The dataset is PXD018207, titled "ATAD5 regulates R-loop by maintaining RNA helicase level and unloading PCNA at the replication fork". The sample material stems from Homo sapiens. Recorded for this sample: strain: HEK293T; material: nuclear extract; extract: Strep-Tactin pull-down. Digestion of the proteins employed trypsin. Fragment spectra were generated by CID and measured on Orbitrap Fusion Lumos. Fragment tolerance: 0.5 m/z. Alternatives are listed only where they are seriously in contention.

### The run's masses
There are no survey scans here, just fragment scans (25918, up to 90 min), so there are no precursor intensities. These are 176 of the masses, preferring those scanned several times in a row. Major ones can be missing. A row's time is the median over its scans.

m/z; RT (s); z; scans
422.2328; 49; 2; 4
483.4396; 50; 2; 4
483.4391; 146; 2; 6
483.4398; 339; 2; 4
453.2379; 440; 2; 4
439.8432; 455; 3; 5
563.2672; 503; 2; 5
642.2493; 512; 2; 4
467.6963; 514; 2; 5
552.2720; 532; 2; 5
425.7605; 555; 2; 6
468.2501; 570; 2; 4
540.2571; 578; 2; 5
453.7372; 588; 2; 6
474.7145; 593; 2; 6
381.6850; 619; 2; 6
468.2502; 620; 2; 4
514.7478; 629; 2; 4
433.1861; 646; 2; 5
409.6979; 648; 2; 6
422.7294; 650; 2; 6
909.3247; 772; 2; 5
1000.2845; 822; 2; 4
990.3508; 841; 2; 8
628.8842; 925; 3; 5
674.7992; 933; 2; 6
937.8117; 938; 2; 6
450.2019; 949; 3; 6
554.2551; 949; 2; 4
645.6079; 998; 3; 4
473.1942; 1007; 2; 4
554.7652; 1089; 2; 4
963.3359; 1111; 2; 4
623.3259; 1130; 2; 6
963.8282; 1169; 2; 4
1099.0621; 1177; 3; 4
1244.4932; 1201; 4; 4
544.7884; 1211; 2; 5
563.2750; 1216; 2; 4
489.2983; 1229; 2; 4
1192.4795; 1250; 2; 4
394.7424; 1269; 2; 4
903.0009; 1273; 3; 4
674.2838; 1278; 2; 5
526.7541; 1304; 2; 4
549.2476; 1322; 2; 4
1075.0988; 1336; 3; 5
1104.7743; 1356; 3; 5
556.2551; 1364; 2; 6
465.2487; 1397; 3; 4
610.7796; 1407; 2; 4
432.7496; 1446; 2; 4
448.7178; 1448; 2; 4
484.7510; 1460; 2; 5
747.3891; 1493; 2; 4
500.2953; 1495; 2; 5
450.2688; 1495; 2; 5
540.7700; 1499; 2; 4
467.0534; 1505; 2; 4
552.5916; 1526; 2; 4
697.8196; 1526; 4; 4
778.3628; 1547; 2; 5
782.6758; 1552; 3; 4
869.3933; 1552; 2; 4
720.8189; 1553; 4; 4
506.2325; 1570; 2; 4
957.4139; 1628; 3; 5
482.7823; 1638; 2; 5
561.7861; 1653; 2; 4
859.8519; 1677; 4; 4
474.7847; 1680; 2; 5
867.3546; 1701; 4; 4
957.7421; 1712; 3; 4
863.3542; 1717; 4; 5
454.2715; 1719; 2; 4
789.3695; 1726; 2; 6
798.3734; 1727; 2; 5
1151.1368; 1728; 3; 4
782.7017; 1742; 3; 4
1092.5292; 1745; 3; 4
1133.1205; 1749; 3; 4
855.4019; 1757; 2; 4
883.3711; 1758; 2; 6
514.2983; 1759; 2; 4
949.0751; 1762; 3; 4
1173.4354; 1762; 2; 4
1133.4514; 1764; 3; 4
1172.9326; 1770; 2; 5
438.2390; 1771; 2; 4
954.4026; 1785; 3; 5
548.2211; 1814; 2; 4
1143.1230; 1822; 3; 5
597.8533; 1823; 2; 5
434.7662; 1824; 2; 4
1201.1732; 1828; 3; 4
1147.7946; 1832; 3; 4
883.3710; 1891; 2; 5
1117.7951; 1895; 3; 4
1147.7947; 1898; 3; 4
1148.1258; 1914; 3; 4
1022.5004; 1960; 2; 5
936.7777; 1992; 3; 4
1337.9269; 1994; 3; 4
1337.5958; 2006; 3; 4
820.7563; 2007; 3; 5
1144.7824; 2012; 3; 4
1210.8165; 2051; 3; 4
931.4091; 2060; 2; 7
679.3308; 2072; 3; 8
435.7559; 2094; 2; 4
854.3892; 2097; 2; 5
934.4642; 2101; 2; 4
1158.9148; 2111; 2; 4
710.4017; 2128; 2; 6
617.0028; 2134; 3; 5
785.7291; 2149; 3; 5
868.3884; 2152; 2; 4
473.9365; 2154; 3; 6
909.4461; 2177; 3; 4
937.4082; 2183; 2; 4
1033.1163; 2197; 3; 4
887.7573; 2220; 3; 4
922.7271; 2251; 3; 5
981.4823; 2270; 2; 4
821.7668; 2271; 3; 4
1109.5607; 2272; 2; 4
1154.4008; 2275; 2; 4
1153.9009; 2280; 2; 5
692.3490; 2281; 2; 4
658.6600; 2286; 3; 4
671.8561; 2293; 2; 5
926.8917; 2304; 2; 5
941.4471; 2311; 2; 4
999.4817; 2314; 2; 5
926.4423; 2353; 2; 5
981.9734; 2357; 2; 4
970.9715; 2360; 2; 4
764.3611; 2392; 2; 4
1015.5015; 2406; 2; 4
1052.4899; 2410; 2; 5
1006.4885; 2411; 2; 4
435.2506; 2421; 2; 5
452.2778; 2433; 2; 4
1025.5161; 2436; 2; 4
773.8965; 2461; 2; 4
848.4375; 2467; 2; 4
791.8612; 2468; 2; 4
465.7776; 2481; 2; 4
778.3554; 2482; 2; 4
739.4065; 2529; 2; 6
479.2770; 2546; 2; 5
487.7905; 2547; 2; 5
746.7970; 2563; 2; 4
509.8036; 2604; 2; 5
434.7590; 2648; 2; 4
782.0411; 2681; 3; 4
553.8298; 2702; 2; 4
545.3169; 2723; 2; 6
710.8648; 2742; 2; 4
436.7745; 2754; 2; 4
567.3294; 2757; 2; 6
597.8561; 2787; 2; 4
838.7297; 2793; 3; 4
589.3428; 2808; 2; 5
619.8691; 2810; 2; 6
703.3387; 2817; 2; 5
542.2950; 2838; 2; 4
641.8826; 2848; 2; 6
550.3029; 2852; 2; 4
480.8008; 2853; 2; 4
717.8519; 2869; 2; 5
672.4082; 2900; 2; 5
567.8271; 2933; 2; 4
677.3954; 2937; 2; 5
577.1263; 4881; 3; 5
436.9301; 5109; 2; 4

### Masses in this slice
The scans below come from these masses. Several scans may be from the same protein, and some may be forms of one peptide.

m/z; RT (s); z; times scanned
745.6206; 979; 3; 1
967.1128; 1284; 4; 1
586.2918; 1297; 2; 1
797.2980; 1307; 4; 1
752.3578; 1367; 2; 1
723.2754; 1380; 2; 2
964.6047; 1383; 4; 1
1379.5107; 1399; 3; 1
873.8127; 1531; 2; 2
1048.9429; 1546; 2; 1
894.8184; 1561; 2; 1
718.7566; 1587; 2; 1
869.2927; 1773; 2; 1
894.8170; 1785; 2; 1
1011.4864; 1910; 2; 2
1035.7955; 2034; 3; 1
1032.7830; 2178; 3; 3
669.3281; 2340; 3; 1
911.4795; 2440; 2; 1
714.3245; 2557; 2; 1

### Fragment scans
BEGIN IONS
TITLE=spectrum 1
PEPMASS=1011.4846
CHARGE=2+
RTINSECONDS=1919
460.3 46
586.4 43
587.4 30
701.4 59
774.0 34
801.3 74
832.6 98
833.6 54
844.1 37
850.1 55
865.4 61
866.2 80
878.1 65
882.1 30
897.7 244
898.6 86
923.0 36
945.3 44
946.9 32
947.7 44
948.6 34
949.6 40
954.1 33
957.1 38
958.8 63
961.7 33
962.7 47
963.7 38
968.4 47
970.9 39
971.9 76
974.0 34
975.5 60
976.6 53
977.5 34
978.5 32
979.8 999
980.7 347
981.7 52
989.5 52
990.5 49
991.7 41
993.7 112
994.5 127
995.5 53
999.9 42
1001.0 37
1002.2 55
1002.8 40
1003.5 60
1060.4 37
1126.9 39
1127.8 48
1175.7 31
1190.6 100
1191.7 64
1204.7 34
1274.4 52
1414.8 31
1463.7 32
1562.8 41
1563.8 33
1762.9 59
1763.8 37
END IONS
Likeliest peptide: LDNSRDLNM[Oxidation]DC[Carbamidomethyl]IVAEIK
Match confidence: near certain
Also possible: none
Matched peaks:
| m/z | ion |
|---|---|
| 460.3 | y4 |
| 586.4 | b5 |
| 701.4 | b6 |
| 832.6 | y7 |
| 833.6 | y7 iso1 |
| 897.7 | y15 2+ |
| 947.7 | y8 |
| 948.6 | y8 iso1 |
| 1190.6 | b10 |
| 1463.7 | b12 |
| 1562.8 | b13 |
| 1563.8 | b13 iso1 |
| 1762.9 | b15 |
| 1763.8 | b15 iso1 |

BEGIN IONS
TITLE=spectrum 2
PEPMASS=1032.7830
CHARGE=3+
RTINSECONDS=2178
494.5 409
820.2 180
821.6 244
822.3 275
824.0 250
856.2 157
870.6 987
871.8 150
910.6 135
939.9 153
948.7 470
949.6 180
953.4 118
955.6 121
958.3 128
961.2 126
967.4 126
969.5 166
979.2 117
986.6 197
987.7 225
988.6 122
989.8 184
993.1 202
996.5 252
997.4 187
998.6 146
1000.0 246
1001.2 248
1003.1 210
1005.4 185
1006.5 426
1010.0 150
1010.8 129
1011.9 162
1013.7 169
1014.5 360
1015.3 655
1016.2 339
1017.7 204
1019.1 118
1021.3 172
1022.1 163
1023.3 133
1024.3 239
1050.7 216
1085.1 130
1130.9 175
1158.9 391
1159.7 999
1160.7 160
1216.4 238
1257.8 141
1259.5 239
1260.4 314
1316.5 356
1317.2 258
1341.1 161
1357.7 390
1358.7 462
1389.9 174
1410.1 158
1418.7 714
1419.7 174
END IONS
Likeliest peptide: TC[Carbamidomethyl]GFNSIGC[Carbamidomethyl]GFRPGNFSC[Trioxidation]VSAC[Carbamidomethyl]GPRPSR
Match confidence: long shot
Also possible: none
Matched peaks:
| m/z | ion |
|---|---|
| 494.5 | y9 2+ |
| 822.3 | y15 2+ |
| 870.6 | y16 2+ |
| 948.7 | y17 2+ |
| 969.5 | y9-H2O or a9 |
| 1050.7 | y19 2+ |
| 1130.9 | y20 2+ |
| 1158.9 | y21 2+ |
| 1259.5 | y23 2+ |
| 1316.5 | y24 2+ |
| 1357.7 | b12 |
| 1389.9 | y25 2+ |

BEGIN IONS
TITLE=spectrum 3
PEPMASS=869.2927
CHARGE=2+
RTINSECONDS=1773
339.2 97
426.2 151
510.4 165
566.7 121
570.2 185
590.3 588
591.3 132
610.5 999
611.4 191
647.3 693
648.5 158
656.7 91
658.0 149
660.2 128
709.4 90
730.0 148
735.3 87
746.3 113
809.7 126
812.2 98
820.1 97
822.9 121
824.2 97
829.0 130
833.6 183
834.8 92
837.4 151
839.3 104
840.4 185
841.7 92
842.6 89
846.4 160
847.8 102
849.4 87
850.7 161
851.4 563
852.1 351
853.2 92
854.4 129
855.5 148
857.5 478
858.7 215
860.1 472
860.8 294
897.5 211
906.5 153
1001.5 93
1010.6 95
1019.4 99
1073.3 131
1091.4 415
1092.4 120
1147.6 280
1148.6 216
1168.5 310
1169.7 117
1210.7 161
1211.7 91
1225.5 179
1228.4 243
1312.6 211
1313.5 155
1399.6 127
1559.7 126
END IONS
Likeliest peptide: TTC[Carbamidomethyl]FHPIC[Carbamidomethyl]C[Trioxidation]GSSC[Carbamidomethyl]C[Carbamidomethyl]
Match confidence: very likely
Also possible: none
Matched peaks:
| m/z | ion |
|---|---|
| 339.2 | y2 |
| 426.2 | y3 |
| 510.4 | b4 |
| 570.2 | y5 |
| 647.3 | b5 |
| 648.5 | b5 iso1 |
| 857.5 | b7 |
| 858.7 | b7 iso1 |
| 860.1 | precursor-H2O 2+ |
| 1091.4 | y9 |
| 1092.4 | y9 iso1 |
| 1168.5 | b9 |
| 1225.5 | b10 |
| 1228.4 | y10 |
| 1312.6 | b11 |
| 1313.5 | b11 iso1 |
| 1399.6 | b12 |
| 1559.7 | b13 |

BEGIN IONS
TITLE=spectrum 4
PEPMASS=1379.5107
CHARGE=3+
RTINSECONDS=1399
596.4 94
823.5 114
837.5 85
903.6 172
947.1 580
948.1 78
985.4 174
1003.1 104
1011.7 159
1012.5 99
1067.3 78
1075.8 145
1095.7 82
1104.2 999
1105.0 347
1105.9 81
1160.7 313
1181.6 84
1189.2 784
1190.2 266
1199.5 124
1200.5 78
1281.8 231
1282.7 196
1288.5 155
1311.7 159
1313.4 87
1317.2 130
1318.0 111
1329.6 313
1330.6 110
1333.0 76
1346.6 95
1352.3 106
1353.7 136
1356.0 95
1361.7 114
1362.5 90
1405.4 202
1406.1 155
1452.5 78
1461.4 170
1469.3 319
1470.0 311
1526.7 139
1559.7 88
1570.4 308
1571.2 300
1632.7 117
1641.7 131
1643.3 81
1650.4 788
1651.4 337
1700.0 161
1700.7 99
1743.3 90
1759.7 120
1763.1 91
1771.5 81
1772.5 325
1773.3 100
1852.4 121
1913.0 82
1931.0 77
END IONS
Likeliest peptide: VSSC[Carbamidomethyl]C[Carbamidomethyl]GSVC[Carbamidomethyl]SDQSC[Carbamidomethyl]GQGLGQESC[Carbamidomethyl]C[Carbamidomethyl]RPSC[Carbamidomethyl]C[Carbamidomethyl]QTTC[Carbamidomethyl]C[Carbamidomethyl]R as its M+1 isotope
Match confidence: toss-up
Also possible: VSSC[Carbamidomethyl]C[Carbamidomethyl]GSVC[Carbamidomethyl]SDQSC[Carbamidomethyl]GQGLGQ[Deamidated]ESC[Carbamidomethyl]C[Carbamidomethyl]RPSC[Carbamidomethyl]C[Carbamidomethyl]QTTC[Carbamidomethyl]C[Carbamidomethyl]R, long shot; VSSC[Carbamidomethyl]C[Carbamidomethyl]GSVC[Carbamidomethyl]SDQSC[Carbamidomethyl]GQGLGQESC[Carbamidomethyl]C[Carbamidomethyl]RPSC[Carbamidomethyl]C[Carbamidomethyl]Q[Deamidated]TTC[Carbamidomethyl]C[Carbamidomethyl]R, long shot; VSSC[Carbamidomethyl]C[Carbamidomethyl]GSVC[Carbamidomethyl]SDQSC[Carbamidomethyl]GQ[Deamidated]GLGQESC[Carbamidomethyl]C[Carbamidomethyl]RPSC[Carbamidomethyl]C[Carbamidomethyl]QTTC[Carbamidomethyl]C[Carbamidomethyl]R, long shot
Matched peaks (first sequence):
| m/z | ion |
|---|---|
| 596.4 | y4 |
| 823.5 | y12 2+ |
| 837.5 | b8 |
| 903.6 | y13 2+ |
| 947.1 | y14 2+ |
| 985.4 | y7 |
| 1067.3 | b10-NH3 |
| 1104.2 | y17 2+ |
| 1160.7 | y18 2+ |
| 1189.2 | y19 2+ |
| 1199.5 | b11 |
| 1200.5 | b11 iso1 |
| 1281.8 | y21 2+ |
| 1288.5 | y32 3+ |
| 1317.2 | b24-H2O 2+ or y33 3+ |
| 1329.6 | y10 |
| 1330.6 | y10 iso1 |
| 1361.7 | y22 2+ |
| 1405.4 | y23 2+ |
| 1452.5 | b26 2+ |
| 1469.3 | y24 2+ |
| 1526.7 | y25 2+ |
| 1570.4 | y26 2+ |
| 1650.4 | y27 2+ |
| 1700.0 | y28 2+ |
| 1743.3 | y29 2+ |
| 1759.7 | b16 |
| 1771.5 | y30 2+ |

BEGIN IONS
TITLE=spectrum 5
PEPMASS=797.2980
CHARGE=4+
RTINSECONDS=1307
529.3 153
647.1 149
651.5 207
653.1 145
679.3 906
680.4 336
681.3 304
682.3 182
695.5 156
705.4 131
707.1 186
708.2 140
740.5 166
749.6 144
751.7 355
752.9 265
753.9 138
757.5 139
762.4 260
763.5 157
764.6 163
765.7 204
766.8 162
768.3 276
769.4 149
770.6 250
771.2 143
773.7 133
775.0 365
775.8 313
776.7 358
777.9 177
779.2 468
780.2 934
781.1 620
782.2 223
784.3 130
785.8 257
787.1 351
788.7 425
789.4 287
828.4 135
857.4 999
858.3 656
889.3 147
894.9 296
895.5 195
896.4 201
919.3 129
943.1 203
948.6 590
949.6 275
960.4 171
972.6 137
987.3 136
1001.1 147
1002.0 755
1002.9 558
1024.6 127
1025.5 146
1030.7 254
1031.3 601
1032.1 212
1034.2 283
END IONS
Likeliest peptide: PSC[Carbamidomethyl]C[Carbamidomethyl]ISSC[Carbamidomethyl]C[Carbamidomethyl]RPSC[Carbamidomethyl]C[Carbamidomethyl]ISSC[Carbamidomethyl]C[Carbamidomethyl]KPSC[Carbamidomethyl]C[Carbamidomethyl]R
Match confidence: long shot
Also possible: none
Matched peaks:
| m/z | ion |
|---|---|
| 679.3 | y5 |
| 680.4 | y5 iso1 |
| 705.4 | b6 |
| 857.4 | y20 3+ |
| 1030.7 | b17 2+ or y24 3+ |

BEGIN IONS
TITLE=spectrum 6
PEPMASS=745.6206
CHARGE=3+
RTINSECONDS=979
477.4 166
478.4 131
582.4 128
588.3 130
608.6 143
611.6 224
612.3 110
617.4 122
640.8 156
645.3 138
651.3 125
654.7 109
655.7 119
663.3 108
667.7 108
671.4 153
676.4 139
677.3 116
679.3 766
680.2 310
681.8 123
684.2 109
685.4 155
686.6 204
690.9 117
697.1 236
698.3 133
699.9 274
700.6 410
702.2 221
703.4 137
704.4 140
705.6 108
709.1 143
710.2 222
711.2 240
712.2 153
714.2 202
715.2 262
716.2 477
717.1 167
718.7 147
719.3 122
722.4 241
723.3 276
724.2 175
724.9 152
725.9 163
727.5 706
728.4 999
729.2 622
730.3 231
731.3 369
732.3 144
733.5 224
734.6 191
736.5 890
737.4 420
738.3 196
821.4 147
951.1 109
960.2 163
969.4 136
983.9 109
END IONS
Likeliest peptide: C[Carbamidomethyl]RPSC[Carbamidomethyl]C[Carbamidomethyl]ISSC[Carbamidomethyl]C[Carbamidomethyl]KPSC[Carbamidomethyl]C[Carbamidomethyl]R
Match confidence: toss-up
Also possible: none
Matched peaks:
| m/z | ion |
|---|---|
| 582.4 | y4 |
| 651.3 | y10 2+ |
| 679.3 | y5 |
| 680.2 | y5 iso1 |
| 951.1 | b15 2+ or y15-H2O 2+ |

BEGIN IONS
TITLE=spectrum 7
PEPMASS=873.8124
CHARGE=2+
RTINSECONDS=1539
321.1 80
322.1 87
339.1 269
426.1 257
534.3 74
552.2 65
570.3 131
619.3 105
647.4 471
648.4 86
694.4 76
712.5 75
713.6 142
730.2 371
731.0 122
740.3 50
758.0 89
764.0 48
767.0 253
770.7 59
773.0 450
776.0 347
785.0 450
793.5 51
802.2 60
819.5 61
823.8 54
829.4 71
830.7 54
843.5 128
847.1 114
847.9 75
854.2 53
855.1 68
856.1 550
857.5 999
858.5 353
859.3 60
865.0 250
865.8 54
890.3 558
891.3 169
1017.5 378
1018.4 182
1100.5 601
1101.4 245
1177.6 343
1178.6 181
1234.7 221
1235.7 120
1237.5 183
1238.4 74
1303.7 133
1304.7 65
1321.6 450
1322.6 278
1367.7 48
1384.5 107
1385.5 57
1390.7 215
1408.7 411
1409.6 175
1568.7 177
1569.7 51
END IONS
Against scan 3, the neutral mass is about 9.04 Da heavier. The peaks in common include scan 3's b5, b7, y2, y3 and y5. Moved by the same mass: scan 3's b9 to 1177.6, b10 to 1234.7, b11 to 1321.6, b12 to 1408.7, b13 to 1568.7.
Likeliest peptide: TTC[Carbamidomethyl]FHPIC[Carbamidomethyl]C[Carbamidomethyl]GSSC[Carbamidomethyl]C[Carbamidomethyl]
Match confidence: near certain
Also possible: none
Matched peaks:
| m/z | ion |
|---|---|
| 321.1 | y2-H2O |
| 322.1 | y2-NH3 |
| 339.1 | y2 |
| 426.1 | y3 |
| 552.2 | y5-H2O |
| 570.3 | y5 |
| 619.3 | a5 or y10 2+ |
| 647.4 | b5 |
| 648.4 | b5 iso1 |
| 730.2 | y6 |
| 731.0 | y6 iso1 |
| 764.0 | y12-H2O 2+ |
| 773.0 | y12 2+ |
| 785.0 | b13 2+ |
| 829.4 | a7 |
| 857.5 | b7 |
| 858.5 | b7 iso1 |
| 865.0 | precursor-H2O 2+ |
| 890.3 | y7 |
| 891.3 | y7 iso1 |
| 1017.5 | b8 |
| 1018.4 | b8 iso1 |
| 1100.5 | y9 |
| 1101.4 | y9 iso1 |
| 1177.6 | b9 |
| 1178.6 | b9 iso1 |
| 1234.7 | b10 |
| 1235.7 | b10 iso1 |
| 1237.5 | y10 |
| 1238.4 | y10 iso1 |
| 1303.7 | b11-H2O |
| 1304.7 | b11-H2O iso1 |
| 1321.6 | b11 |
| 1322.6 | b11 iso1 |
| 1384.5 | y11 |
| 1385.5 | y11 iso1 |
| 1390.7 | b12-H2O |
| 1408.7 | b12 |
| 1409.6 | b12 iso1 |
| 1568.7 | b13 |
| 1569.7 | b13 iso1 |

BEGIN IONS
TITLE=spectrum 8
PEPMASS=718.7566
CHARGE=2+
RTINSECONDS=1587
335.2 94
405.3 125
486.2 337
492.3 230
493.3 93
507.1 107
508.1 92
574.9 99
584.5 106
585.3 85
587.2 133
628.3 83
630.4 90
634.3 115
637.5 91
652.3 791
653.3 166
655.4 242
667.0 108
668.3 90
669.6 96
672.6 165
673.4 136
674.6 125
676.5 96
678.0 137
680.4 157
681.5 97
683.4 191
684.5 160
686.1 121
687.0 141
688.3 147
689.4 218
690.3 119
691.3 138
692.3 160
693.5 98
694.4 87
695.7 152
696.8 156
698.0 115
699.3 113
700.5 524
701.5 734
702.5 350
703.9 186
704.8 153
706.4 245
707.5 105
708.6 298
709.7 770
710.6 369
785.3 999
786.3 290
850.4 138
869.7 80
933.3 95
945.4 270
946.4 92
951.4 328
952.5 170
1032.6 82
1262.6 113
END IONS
Likeliest peptide: C[Carbamidomethyl]PFSC[Carbamidomethyl]PTTC[Trioxidation]C[Carbamidomethyl]R
Match confidence: very likely
Also possible: none
Matched peaks:
| m/z | ion |
|---|---|
| 335.2 | y2 |
| 405.3 | b3 |
| 486.2 | y3 |
| 492.3 | b4 |
| 493.3 | b4 iso1 |
| 587.2 | y4 |
| 634.3 | b5-H2O |
| 652.3 | b5 |
| 653.3 | b5 iso1 |
| 688.3 | y5 |
| 709.7 | precursor-H2O 2+ |
| 785.3 | y6 |
| 786.3 | y6 iso1 |
| 850.4 | b7 |
| 933.3 | b8-H2O |
| 945.4 | y7 |
| 946.4 | y7 iso1 |
| 951.4 | b8 |
| 952.5 | b8 iso1 |
| 1032.6 | y8 |

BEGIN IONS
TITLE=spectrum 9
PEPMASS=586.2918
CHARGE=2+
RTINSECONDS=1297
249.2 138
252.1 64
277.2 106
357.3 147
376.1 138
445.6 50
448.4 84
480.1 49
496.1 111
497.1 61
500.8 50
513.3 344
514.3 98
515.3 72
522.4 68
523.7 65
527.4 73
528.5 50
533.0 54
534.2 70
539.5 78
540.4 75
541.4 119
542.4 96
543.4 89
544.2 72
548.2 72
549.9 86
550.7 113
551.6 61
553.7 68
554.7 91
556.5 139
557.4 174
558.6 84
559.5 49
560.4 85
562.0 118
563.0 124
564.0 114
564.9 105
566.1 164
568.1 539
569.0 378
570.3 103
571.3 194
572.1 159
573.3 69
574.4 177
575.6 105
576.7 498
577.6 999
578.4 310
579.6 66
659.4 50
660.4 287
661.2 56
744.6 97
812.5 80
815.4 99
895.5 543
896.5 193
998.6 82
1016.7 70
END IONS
Likeliest peptide: YLC[Trioxidation]SGSRPLK
Match confidence: very likely
Also possible: none
Matched peaks:
| m/z | ion |
|---|---|
| 249.2 | a2 |
| 277.2 | b2 |
| 357.3 | y3 |
| 448.4 | y8 2+ |
| 513.3 | y4 |
| 514.3 | y4 iso1 |
| 577.6 | precursor-H2O 2+ |
| 744.6 | y7 |
| 815.4 | b7 |
| 895.5 | y8 |
| 896.5 | y8 iso1 |

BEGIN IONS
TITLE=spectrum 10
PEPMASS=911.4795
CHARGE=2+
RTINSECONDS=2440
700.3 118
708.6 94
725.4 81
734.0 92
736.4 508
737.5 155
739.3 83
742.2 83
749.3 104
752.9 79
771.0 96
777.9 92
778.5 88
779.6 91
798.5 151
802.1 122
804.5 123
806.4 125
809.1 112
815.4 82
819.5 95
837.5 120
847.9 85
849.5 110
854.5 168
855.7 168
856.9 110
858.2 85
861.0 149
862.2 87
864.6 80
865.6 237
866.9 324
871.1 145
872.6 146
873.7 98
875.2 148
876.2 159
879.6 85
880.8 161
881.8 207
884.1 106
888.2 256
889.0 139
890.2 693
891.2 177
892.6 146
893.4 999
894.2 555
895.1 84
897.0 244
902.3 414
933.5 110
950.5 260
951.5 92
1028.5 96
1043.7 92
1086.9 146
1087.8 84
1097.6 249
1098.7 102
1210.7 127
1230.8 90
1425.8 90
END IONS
Likeliest peptide: ILVATNLFGR[Deamidated]GM[Oxidation]DIER
Match confidence: very likely
Also possible: none
Matched peaks:
| m/z | ion |
|---|---|
| 708.6 | b7-NH3 |
| 725.4 | b7 |
| 736.4 | y6 |
| 737.5 | y6 iso1 |
| 798.5 | y14 2+ |
| 872.6 | b8 |
| 873.7 | b8 iso1 |
| 893.4 | y7 |
| 894.2 | y7 iso1 |
| 902.3 | precursor-H2O 2+ |
| 933.5 | y8-NH3 |
| 950.5 | y8 |
| 951.5 | y8 iso1 |
| 1097.6 | y9 |
| 1098.7 | y9 iso1 |
| 1210.7 | y10 |
| 1425.8 | y12 |

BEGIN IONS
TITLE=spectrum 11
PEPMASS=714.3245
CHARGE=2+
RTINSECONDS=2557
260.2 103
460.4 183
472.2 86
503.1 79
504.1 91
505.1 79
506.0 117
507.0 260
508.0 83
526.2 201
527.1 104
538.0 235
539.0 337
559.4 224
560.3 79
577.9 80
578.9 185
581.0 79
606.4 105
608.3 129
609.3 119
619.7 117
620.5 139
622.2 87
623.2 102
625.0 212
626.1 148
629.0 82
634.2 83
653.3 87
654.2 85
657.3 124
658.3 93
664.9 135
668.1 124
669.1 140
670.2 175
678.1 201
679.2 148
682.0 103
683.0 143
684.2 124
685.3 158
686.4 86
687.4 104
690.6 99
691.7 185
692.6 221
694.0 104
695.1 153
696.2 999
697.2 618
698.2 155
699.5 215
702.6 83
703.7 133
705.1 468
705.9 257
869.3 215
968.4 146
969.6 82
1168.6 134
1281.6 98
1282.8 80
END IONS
Likeliest peptide: unidentified

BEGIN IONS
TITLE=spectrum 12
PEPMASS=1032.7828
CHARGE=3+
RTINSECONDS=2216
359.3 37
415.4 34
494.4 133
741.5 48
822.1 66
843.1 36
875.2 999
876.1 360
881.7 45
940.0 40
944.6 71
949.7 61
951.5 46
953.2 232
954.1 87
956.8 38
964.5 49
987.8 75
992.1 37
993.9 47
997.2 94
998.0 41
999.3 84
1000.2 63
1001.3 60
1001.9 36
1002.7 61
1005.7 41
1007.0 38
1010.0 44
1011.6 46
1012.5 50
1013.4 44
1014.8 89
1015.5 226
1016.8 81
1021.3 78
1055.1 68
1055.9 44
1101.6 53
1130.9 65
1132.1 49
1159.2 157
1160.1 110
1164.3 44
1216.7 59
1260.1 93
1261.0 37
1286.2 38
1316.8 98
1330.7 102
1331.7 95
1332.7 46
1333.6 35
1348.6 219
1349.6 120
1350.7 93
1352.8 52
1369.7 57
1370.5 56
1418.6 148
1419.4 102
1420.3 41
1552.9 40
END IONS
Likeliest peptide: TC[Carbamidomethyl]GFNSIGC[Trioxidation]GFRPGNFSC[Carbamidomethyl]VSAC[Carbamidomethyl]GPRPSR
Match confidence: toss-up
Also possible: none
Matched peaks:
| m/z | ion |
|---|---|
| 359.3 | y3 |
| 415.4 | y7 2+ |
| 494.4 | y9 2+ |
| 875.2 | y16 2+ |
| 953.2 | y17 2+ |
| 997.2 | b18-H2O 2+ |
| 999.3 | y27 3+ |
| 1055.1 | y19 2+ |
| 1159.2 | y21 2+ |
| 1330.7 | b12-H2O |
| 1331.7 | b12-H2O iso1 |
| 1348.6 | b12 |
| 1349.6 | b12 iso1 |
| 1369.7 | b25 2+ |

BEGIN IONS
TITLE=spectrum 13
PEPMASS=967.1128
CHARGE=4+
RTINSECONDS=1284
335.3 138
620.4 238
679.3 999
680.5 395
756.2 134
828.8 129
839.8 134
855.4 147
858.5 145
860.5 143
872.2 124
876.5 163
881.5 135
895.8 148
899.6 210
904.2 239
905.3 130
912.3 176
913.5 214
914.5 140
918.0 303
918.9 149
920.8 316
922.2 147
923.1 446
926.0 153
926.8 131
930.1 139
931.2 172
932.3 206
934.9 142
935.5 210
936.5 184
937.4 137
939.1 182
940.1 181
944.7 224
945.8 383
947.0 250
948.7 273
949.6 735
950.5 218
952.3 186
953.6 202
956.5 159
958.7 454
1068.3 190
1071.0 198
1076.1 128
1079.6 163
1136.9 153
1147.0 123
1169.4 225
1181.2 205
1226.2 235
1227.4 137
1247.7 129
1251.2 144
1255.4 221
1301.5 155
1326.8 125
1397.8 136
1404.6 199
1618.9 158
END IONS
Likeliest peptide: TTC[Carbamidomethyl]C[Carbamidomethyl]RPSC[Carbamidomethyl]C[Carbamidomethyl]ISSC[Carbamidomethyl]C[Carbamidomethyl]RPSC[Carbamidomethyl]C[Carbamidomethyl]ISSC[Carbamidomethyl]C[Carbamidomethyl]KPSC[Carbamidomethyl]C[Carbamidomethyl]R as its M+1 isotope
Match confidence: long shot
Also possible: none
Matched peaks:
| m/z | ion |
|---|---|
| 335.3 | y2 or a3 |
| 679.3 | y5 or b5 |
| 895.8 | b14 2+ |
| 913.5 | b22 3+ |
| 1136.9 | b18-H2O 2+ |
| 1226.2 | b19 2+ |
| 1255.4 | y29 3+ |
| 1301.5 | y10 |

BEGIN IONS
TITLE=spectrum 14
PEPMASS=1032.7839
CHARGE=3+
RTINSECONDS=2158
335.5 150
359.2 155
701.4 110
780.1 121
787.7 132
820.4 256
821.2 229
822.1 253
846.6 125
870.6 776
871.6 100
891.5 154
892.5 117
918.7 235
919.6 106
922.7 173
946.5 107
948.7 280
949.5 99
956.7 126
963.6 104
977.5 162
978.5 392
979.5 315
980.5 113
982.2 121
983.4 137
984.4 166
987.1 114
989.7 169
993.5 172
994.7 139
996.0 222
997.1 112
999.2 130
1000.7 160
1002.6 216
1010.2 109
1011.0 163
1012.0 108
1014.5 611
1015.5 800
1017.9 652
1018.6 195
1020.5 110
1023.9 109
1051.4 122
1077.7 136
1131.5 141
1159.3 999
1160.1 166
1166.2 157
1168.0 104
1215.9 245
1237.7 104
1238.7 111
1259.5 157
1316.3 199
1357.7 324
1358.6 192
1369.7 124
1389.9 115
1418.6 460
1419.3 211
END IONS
Likeliest peptide: TC[Carbamidomethyl]GFNSIGC[Carbamidomethyl]GFRPGNFSC[Carbamidomethyl]VSAC[Trioxidation]GPRPSR
Match confidence: likely
Also possible: none
Matched peaks:
| m/z | ion |
|---|---|
| 335.5 | y6 2+ |
| 359.2 | y3 |
| 820.4 | y7 |
| 822.1 | y15 2+ |
| 870.6 | y16 2+ |
| 891.5 | y8 |
| 948.7 | y17 2+ |
| 978.5 | y9 |
| 999.2 | y27 3+ |
| 1077.7 | y10 |
| 1159.3 | y21 2+ |
| 1215.9 | y22 2+ |
| 1237.7 | y11 |
| 1259.5 | y23 2+ |
| 1316.3 | y24 2+ |
| 1357.7 | b12 |
| 1358.6 | b12 iso1 |
| 1369.7 | b25 2+ |
| 1389.9 | y25 2+ |
| 1418.6 | y26 2+ or b26 2+ |

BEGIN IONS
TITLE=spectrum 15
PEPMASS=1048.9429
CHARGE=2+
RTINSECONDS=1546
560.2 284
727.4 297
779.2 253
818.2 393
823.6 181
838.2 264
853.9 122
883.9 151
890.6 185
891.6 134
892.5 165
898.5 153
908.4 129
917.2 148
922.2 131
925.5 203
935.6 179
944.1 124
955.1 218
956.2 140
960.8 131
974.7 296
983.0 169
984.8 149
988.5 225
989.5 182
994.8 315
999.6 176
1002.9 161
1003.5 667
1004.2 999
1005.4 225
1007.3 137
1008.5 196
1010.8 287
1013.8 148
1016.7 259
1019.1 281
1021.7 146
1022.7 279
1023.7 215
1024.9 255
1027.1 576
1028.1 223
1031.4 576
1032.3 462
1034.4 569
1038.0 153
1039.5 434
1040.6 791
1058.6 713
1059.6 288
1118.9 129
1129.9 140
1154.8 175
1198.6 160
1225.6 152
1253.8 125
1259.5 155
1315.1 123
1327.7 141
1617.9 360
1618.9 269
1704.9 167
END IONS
Likeliest peptide: SC[Carbamidomethyl]QSPC[Carbamidomethyl]YRPAYGSTFC[Carbamidomethyl]R
Match confidence: very likely
Also possible: none
Matched peaks:
| m/z | ion |
|---|---|
| 560.2 | b5 |
| 727.4 | y6 |
| 818.2 | y13 2+ |
| 890.6 | y7 |
| 891.6 | y7 iso1 |
| 925.5 | y15 2+ |
| 1039.5 | b8 |
| 1058.6 | y9 |
| 1059.6 | y9 iso1 |

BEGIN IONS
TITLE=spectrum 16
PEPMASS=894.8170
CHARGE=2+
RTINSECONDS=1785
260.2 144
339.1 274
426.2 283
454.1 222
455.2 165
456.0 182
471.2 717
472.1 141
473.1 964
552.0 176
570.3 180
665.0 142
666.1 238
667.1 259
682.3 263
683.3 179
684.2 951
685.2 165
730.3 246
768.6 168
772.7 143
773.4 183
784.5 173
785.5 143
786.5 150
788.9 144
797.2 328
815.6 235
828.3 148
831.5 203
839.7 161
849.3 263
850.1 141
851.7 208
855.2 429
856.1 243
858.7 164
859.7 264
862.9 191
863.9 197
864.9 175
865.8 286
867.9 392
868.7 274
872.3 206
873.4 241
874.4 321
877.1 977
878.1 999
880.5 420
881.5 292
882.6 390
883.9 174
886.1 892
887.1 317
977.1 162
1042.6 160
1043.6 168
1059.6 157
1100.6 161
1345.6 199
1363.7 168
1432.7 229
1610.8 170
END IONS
Compared with scan 7, the neutral mass is about 42.01 Da heavier. Shared peaks include that scan's y2, y3, y5, y6 and y9. Moved by the same mass: scan 7's b8 to 1059.6, b11 to 1363.7, b13 to 1610.8.
Likeliest peptide: [Acetyl]-TTC[Carbamidomethyl]FHPIC[Carbamidomethyl]C[Carbamidomethyl]GSSC[Carbamidomethyl]C[Carbamidomethyl]
Match confidence: likely
Also possible: none
Matched peaks:
| m/z | ion |
|---|---|
| 339.1 | y2 |
| 426.2 | y3 |
| 552.0 | b4 or y5-H2O |
| 570.3 | y5 |
| 730.3 | y6 |
| 768.6 | b6-H2O |
| 786.5 | b6 |
| 872.3 | y7-H2O |
| 886.1 | precursor-H2O 2+ |
| 1059.6 | b8 |
| 1100.6 | y9 |
| 1345.6 | b11-H2O |
| 1363.7 | b11 |
| 1432.7 | b12-H2O |
| 1610.8 | b13 |

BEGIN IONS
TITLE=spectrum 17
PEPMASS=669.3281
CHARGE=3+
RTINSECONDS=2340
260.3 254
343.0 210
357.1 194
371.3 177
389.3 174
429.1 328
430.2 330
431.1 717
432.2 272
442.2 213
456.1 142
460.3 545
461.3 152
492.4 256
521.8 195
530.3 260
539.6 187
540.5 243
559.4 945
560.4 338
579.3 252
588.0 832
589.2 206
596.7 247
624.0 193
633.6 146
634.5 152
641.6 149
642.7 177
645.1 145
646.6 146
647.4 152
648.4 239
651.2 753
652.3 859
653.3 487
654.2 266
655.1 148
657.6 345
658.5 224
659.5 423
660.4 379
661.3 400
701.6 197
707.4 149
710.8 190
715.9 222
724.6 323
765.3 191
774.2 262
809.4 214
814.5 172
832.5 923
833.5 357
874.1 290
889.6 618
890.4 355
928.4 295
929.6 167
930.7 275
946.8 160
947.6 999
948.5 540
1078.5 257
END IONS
Relative to scan 1, the neutral mass is about 15.99 Da lighter. Recurring here: scan 1's y4, y7 and y8. Shifted by that mass, divided by the ion's charge: that scan's y15 2+ to 889.6.
Likeliest peptide: LDNSRDLNMDC[Carbamidomethyl]IVAEIK
Match confidence: near certain
Also possible: none
Matched peaks:
| m/z | ion |
|---|---|
| 260.3 | y2 |
| 371.3 | y3-H2O |
| 389.3 | y3 |
| 430.2 | b4 |
| 460.3 | y4 |
| 461.3 | y4 iso1 |
| 530.3 | b9 2+ |
| 559.4 | y5 |
| 560.4 | y5 iso1 |
| 588.0 | b10 2+ |
| 596.7 | y10 2+ |
| 710.8 | y12 2+ |
| 724.6 | b12 2+ |
| 774.2 | b13 2+ |
| 809.4 | b14 2+ |
| 814.5 | b7 |
| 832.5 | y7 |
| 833.5 | y7 iso1 |
| 874.1 | b15 2+ |
| 889.6 | y15 2+ |
| 928.4 | b8 |
| 929.6 | b8 iso1 |
| 930.7 | b16 2+ |
| 947.6 | y8 |
| 948.5 | y8 iso1 |
| 1078.5 | y9 |

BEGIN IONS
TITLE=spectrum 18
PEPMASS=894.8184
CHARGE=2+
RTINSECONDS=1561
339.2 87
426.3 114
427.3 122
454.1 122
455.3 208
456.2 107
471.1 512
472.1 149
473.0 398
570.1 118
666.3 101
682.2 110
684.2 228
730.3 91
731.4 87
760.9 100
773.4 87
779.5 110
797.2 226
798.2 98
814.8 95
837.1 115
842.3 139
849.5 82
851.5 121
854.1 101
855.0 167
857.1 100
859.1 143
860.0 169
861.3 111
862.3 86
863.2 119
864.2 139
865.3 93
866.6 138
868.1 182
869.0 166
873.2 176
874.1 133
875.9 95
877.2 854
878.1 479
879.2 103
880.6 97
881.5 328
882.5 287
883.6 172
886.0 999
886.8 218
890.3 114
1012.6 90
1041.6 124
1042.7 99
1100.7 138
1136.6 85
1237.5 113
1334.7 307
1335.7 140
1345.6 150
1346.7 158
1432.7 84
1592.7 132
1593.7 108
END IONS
Compared with scan 7, this peptide measures about 42.01 Da heavier. Recurring here: scan 7's y2, y3, y5, y6, y7 and y10.
Likeliest peptide: [Acetyl]-TTC[Carbamidomethyl]FHPIC[Carbamidomethyl]C[Carbamidomethyl]GSSC[Carbamidomethyl]C[Carbamidomethyl]
Match confidence: likely
Also possible: none
Matched peaks:
| m/z | ion |
|---|---|
| 339.2 | y2 |
| 426.3 | y3 |
| 570.1 | y5 |
| 730.3 | y6 |
| 881.5 | b7-H2O |
| 886.0 | precursor-H2O 2+ |
| 890.3 | y7 |
| 1041.6 | b8-H2O |
| 1042.7 | b8-H2O iso1 |
| 1237.5 | y10 |
| 1345.6 | b11-H2O |
| 1346.7 | b11-H2O iso1 |
| 1432.7 | b12-H2O |

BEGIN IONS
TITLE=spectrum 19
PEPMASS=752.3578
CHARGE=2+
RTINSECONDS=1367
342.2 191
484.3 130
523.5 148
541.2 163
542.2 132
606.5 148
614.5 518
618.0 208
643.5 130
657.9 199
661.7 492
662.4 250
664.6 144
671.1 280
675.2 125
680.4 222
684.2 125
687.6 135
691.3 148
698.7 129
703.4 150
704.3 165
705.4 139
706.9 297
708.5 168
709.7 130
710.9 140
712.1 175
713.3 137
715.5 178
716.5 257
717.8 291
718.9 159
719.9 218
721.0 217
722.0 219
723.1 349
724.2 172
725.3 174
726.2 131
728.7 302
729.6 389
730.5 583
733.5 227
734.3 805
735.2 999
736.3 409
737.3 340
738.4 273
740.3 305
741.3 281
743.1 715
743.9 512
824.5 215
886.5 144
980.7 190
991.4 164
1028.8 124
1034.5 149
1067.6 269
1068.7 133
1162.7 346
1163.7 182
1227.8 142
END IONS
Likeliest peptide: YLC[Carbamidomethyl]SGSRPLKC[Carbamidomethyl]Y
Match confidence: near certain
Also possible: none
Matched peaks:
| m/z | ion |
|---|---|
| 342.2 | y2 |
| 614.5 | y10 2+ |
| 671.1 | y11 2+ |
| 680.4 | y5 |
| 743.1 | precursor-H2O 2+ |
| 824.5 | b7 |
| 980.7 | y8 |
| 1034.5 | b9 |
| 1067.6 | y9 |
| 1068.7 | y9 iso1 |
| 1162.7 | b10 |
| 1163.7 | b10 iso1 |
| 1227.8 | y10 |

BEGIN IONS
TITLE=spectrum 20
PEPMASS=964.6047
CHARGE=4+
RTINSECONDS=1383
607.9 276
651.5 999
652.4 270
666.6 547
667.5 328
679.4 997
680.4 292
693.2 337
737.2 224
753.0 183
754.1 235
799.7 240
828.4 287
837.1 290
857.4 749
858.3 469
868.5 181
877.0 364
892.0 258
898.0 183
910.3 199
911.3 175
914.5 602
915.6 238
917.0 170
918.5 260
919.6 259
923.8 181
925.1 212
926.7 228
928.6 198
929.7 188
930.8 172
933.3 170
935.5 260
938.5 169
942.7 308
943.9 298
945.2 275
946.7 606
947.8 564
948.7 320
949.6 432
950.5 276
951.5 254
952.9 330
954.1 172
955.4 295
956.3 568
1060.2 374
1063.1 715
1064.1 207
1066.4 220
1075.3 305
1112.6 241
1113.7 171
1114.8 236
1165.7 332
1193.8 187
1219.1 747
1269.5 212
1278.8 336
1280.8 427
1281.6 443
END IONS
Likeliest peptide: TTC[Carbamidomethyl]C[Carbamidomethyl]RPSC[Carbamidomethyl]C[Carbamidomethyl]ISSC[Carbamidomethyl]C[Carbamidomethyl]RPSC[Carbamidomethyl]C[Trioxidation]ISSC[Carbamidomethyl]C[Carbamidomethyl]KPSC[Carbamidomethyl]C[Carbamidomethyl]R
Match confidence: long shot
Also possible: none
Matched peaks:
| m/z | ion |
|---|---|
| 607.9 | y9 2+ |
| 651.5 | y10 2+ |
| 679.4 | y5 or b5 |
| 892.0 | y21 3+ |
| 945.2 | y22 3+ |
| 955.4 | y15 2+ |
| 1193.8 | y18 2+ |
| 1280.8 | y20 2+ |

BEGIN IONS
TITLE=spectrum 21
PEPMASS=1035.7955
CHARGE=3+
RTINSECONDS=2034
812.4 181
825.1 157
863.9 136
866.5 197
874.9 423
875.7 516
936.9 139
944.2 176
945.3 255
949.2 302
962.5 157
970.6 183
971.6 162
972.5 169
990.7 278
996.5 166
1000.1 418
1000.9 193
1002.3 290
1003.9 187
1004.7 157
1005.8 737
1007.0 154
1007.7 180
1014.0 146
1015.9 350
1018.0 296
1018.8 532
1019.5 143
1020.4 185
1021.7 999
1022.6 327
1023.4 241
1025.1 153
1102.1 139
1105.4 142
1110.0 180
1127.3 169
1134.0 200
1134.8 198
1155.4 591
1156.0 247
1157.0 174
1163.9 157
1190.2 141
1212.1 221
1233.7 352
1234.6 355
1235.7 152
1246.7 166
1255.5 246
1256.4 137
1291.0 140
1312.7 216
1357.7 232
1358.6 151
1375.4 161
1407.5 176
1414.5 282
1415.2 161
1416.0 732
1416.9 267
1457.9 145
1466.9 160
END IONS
Likeliest peptide: TC[Carbamidomethyl]GFNSIGC[Carbamidomethyl]GFRPGNFSC[Carbamidomethyl]VSAC[Carbamidomethyl]GPRPSR
Match confidence: toss-up
Also possible: none
Matched peaks:
| m/z | ion |
|---|---|
| 812.4 | y7-NH3 |
| 874.9 | y16 2+ |
| 949.2 | y26 3+ or b26 3+ |
| 1246.7 | y11 |
| 1357.7 | b12 |
| 1358.6 | b12 iso1 |

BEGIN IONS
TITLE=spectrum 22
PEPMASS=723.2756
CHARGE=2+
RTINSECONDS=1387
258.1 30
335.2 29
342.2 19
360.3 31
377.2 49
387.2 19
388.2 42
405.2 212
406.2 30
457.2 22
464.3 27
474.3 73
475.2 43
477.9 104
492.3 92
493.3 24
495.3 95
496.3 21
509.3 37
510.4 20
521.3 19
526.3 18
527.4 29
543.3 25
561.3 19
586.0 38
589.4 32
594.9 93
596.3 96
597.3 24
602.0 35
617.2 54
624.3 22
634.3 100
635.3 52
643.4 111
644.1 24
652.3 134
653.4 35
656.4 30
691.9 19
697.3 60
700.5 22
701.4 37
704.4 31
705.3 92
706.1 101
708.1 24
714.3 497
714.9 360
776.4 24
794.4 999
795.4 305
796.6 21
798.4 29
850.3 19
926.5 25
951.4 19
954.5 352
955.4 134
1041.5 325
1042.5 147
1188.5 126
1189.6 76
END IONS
Against scan 8, this peptide measures about 9.04 Da heavier. The peaks in common include scan 8's b3, b4, b5, b8 and y2. Shifted by that mass: scan 8's y3 to 495.3, y4 to 596.3, y5 to 697.3, y6 to 794.4, y7 to 954.5.
Likeliest peptide: C[Carbamidomethyl]PFSC[Carbamidomethyl]PTTC[Carbamidomethyl]C[Carbamidomethyl]R
Match confidence: near certain
Also possible: none
Matched peaks:
| m/z | ion |
|---|---|
| 258.1 | b2 |
| 335.2 | y2 |
| 377.2 | a3 |
| 387.2 | b3-H2O |
| 405.2 | b3 |
| 406.2 | b3 iso1 |
| 464.3 | a4 |
| 474.3 | b4-H2O |
| 477.9 | y7 2+ |
| 492.3 | b4 |
| 493.3 | b4 iso1 |
| 495.3 | y3 |
| 496.3 | y3 iso1 |
| 594.9 | y9 2+ |
| 596.3 | y4 |
| 597.3 | y4 iso1 |
| 624.3 | a5 |
| 634.3 | b5-H2O |
| 635.3 | b5-H2O iso1 |
| 643.4 | y10 2+ |
| 652.3 | b5 |
| 653.4 | b5 iso1 |
| 697.3 | y5 |
| 714.3 | precursor-H2O 2+ |
| 776.4 | y6-H2O |
| 794.4 | y6 |
| 795.4 | y6 iso1 |
| 951.4 | b8 |
| 954.5 | y7 |
| 955.4 | y7 iso1 |
| 1041.5 | y8 |
| 1042.5 | y8 iso1 |
| 1188.5 | y9 |
| 1189.6 | y9 iso1 |

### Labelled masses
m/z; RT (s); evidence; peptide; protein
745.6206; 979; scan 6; C[Carbamidomethyl]RPSC[Carbamidomethyl]C[Carbamidomethyl]ISSC[Carbamidomethyl]C[Carbamidomethyl]KPSC[Carbamidomethyl]C[Carbamidomethyl]R (uncertain); KRTAP4-3 (or a close relative), a contaminant, if the peptide is right
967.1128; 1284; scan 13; TTC[Carbamidomethyl]C[Carbamidomethyl]RPSC[Carbamidomethyl]C[Carbamidomethyl]ISSC[Carbamidomethyl]C[Carbamidomethyl]RPSC[Carbamidomethyl]C[Carbamidomethyl]ISSC[Carbamidomethyl]C[Carbamidomethyl]KPSC[Carbamidomethyl]C[Carbamidomethyl]R as its M+1 isotope (only a guess); KRTAP4-3 (or a close relative), a contaminant, if the peptide is right
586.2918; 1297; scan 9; YLC[Trioxidation]SGSRPLK; KRTAP24-1 (or a close relative), a contaminant
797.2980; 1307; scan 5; PSC[Carbamidomethyl]C[Carbamidomethyl]ISSC[Carbamidomethyl]C[Carbamidomethyl]RPSC[Carbamidomethyl]C[Carbamidomethyl]ISSC[Carbamidomethyl]C[Carbamidomethyl]KPSC[Carbamidomethyl]C[Carbamidomethyl]R (only a guess); KRTAP4-3 (or a close relative), a contaminant, if the peptide is right
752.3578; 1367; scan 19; YLC[Carbamidomethyl]SGSRPLKC[Carbamidomethyl]Y; KRTAP24-1 (or a close relative), a contaminant
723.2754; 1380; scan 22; C[Carbamidomethyl]PFSC[Carbamidomethyl]PTTC[Carbamidomethyl]C[Carbamidomethyl]R; KRTAP4-3 (or a close relative), a contaminant
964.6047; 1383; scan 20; TTC[Carbamidomethyl]C[Carbamidomethyl]RPSC[Carbamidomethyl]C[Carbamidomethyl]ISSC[Carbamidomethyl]C[Carbamidomethyl]RPSC[Carbamidomethyl]C[Trioxidation]ISSC[Carbamidomethyl]C[Carbamidomethyl]KPSC[Carbamidomethyl]C[Carbamidomethyl]R (only a guess); KRTAP4-3 (or a close relative), a contaminant, if the peptide is right
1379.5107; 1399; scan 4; VSSC[Carbamidomethyl]C[Carbamidomethyl]GSVC[Carbamidomethyl]SDQSC[Carbamidomethyl]GQGLGQESC[Carbamidomethyl]C[Carbamidomethyl]RPSC[Carbamidomethyl]C[Carbamidomethyl]QTTC[Carbamidomethyl]C[Carbamidomethyl]R as its M+1 isotope (only a guess); KRTAP4-3 (or a close relative), a contaminant, if the peptide is right
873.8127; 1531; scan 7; TTC[Carbamidomethyl]FHPIC[Carbamidomethyl]C[Carbamidomethyl]GSSC[Carbamidomethyl]C[Carbamidomethyl]; KRTAP4-3 (or a close relative), a contaminant
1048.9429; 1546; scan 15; SC[Carbamidomethyl]QSPC[Carbamidomethyl]YRPAYGSTFC[Carbamidomethyl]R; KRTAP13-2 (or a close relative), a contaminant
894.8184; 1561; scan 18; [Acetyl]-TTC[Carbamidomethyl]FHPIC[Carbamidomethyl]C[Carbamidomethyl]GSSC[Carbamidomethyl]C[Carbamidomethyl] (uncertain); KRTAP4-3 (or a close relative), a contaminant, if the peptide is right
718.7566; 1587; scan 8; C[Carbamidomethyl]PFSC[Carbamidomethyl]PTTC[Trioxidation]C[Carbamidomethyl]R; KRTAP4-3 (or a close relative), a contaminant
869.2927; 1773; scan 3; TTC[Carbamidomethyl]FHPIC[Carbamidomethyl]C[Trioxidation]GSSC[Carbamidomethyl]C[Carbamidomethyl]; KRTAP4-3 (or a close relative), a contaminant
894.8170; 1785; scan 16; [Acetyl]-TTC[Carbamidomethyl]FHPIC[Carbamidomethyl]C[Carbamidomethyl]GSSC[Carbamidomethyl]C[Carbamidomethyl] (uncertain); KRTAP4-3 (or a close relative), a contaminant, if the peptide is right
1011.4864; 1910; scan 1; LDNSRDLNM[Oxidation]DC[Carbamidomethyl]IVAEIK; KRT83 (or a close relative), a contaminant
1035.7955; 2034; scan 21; TC[Carbamidomethyl]GFNSIGC[Carbamidomethyl]GFRPGNFSC[Carbamidomethyl]VSAC[Carbamidomethyl]GPRPSR (uncertain); KRT83 (or a close relative), a contaminant, if the peptide is right
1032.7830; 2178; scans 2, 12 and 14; TC[Carbamidomethyl]GFNSIGC[Carbamidomethyl]GFRPGNFSC[Carbamidomethyl]VSAC[Trioxidation]GPRPSR (uncertain); KRT83 (or a close relative), a contaminant, if the peptide is right
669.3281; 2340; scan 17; LDNSRDLNMDC[Carbamidomethyl]IVAEIK; KRT83 (or a close relative), a contaminant
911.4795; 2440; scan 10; ILVATNLFGR[Deamidated]GM[Oxidation]DIER; DDX39A (or a close relative)
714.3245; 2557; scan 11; not assigned; -

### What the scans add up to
- Scans 3, 7, 8 and 22: 2 peptides of Keratin-associated protein 4-3 (KRTAP4-3, Q9BYR4), a common contaminant. These scans cover residues 171-195 of its 195 residues. Scans 4, 5, 6, 13, 16, 18 and 20 may belong here too.
- Scans 9 and 19: 2 peptides of Keratin-associated protein 24-1 (KRTAP24-1, Q3LI83), a common contaminant. These scans cover residues 243-254 of its 254 residues.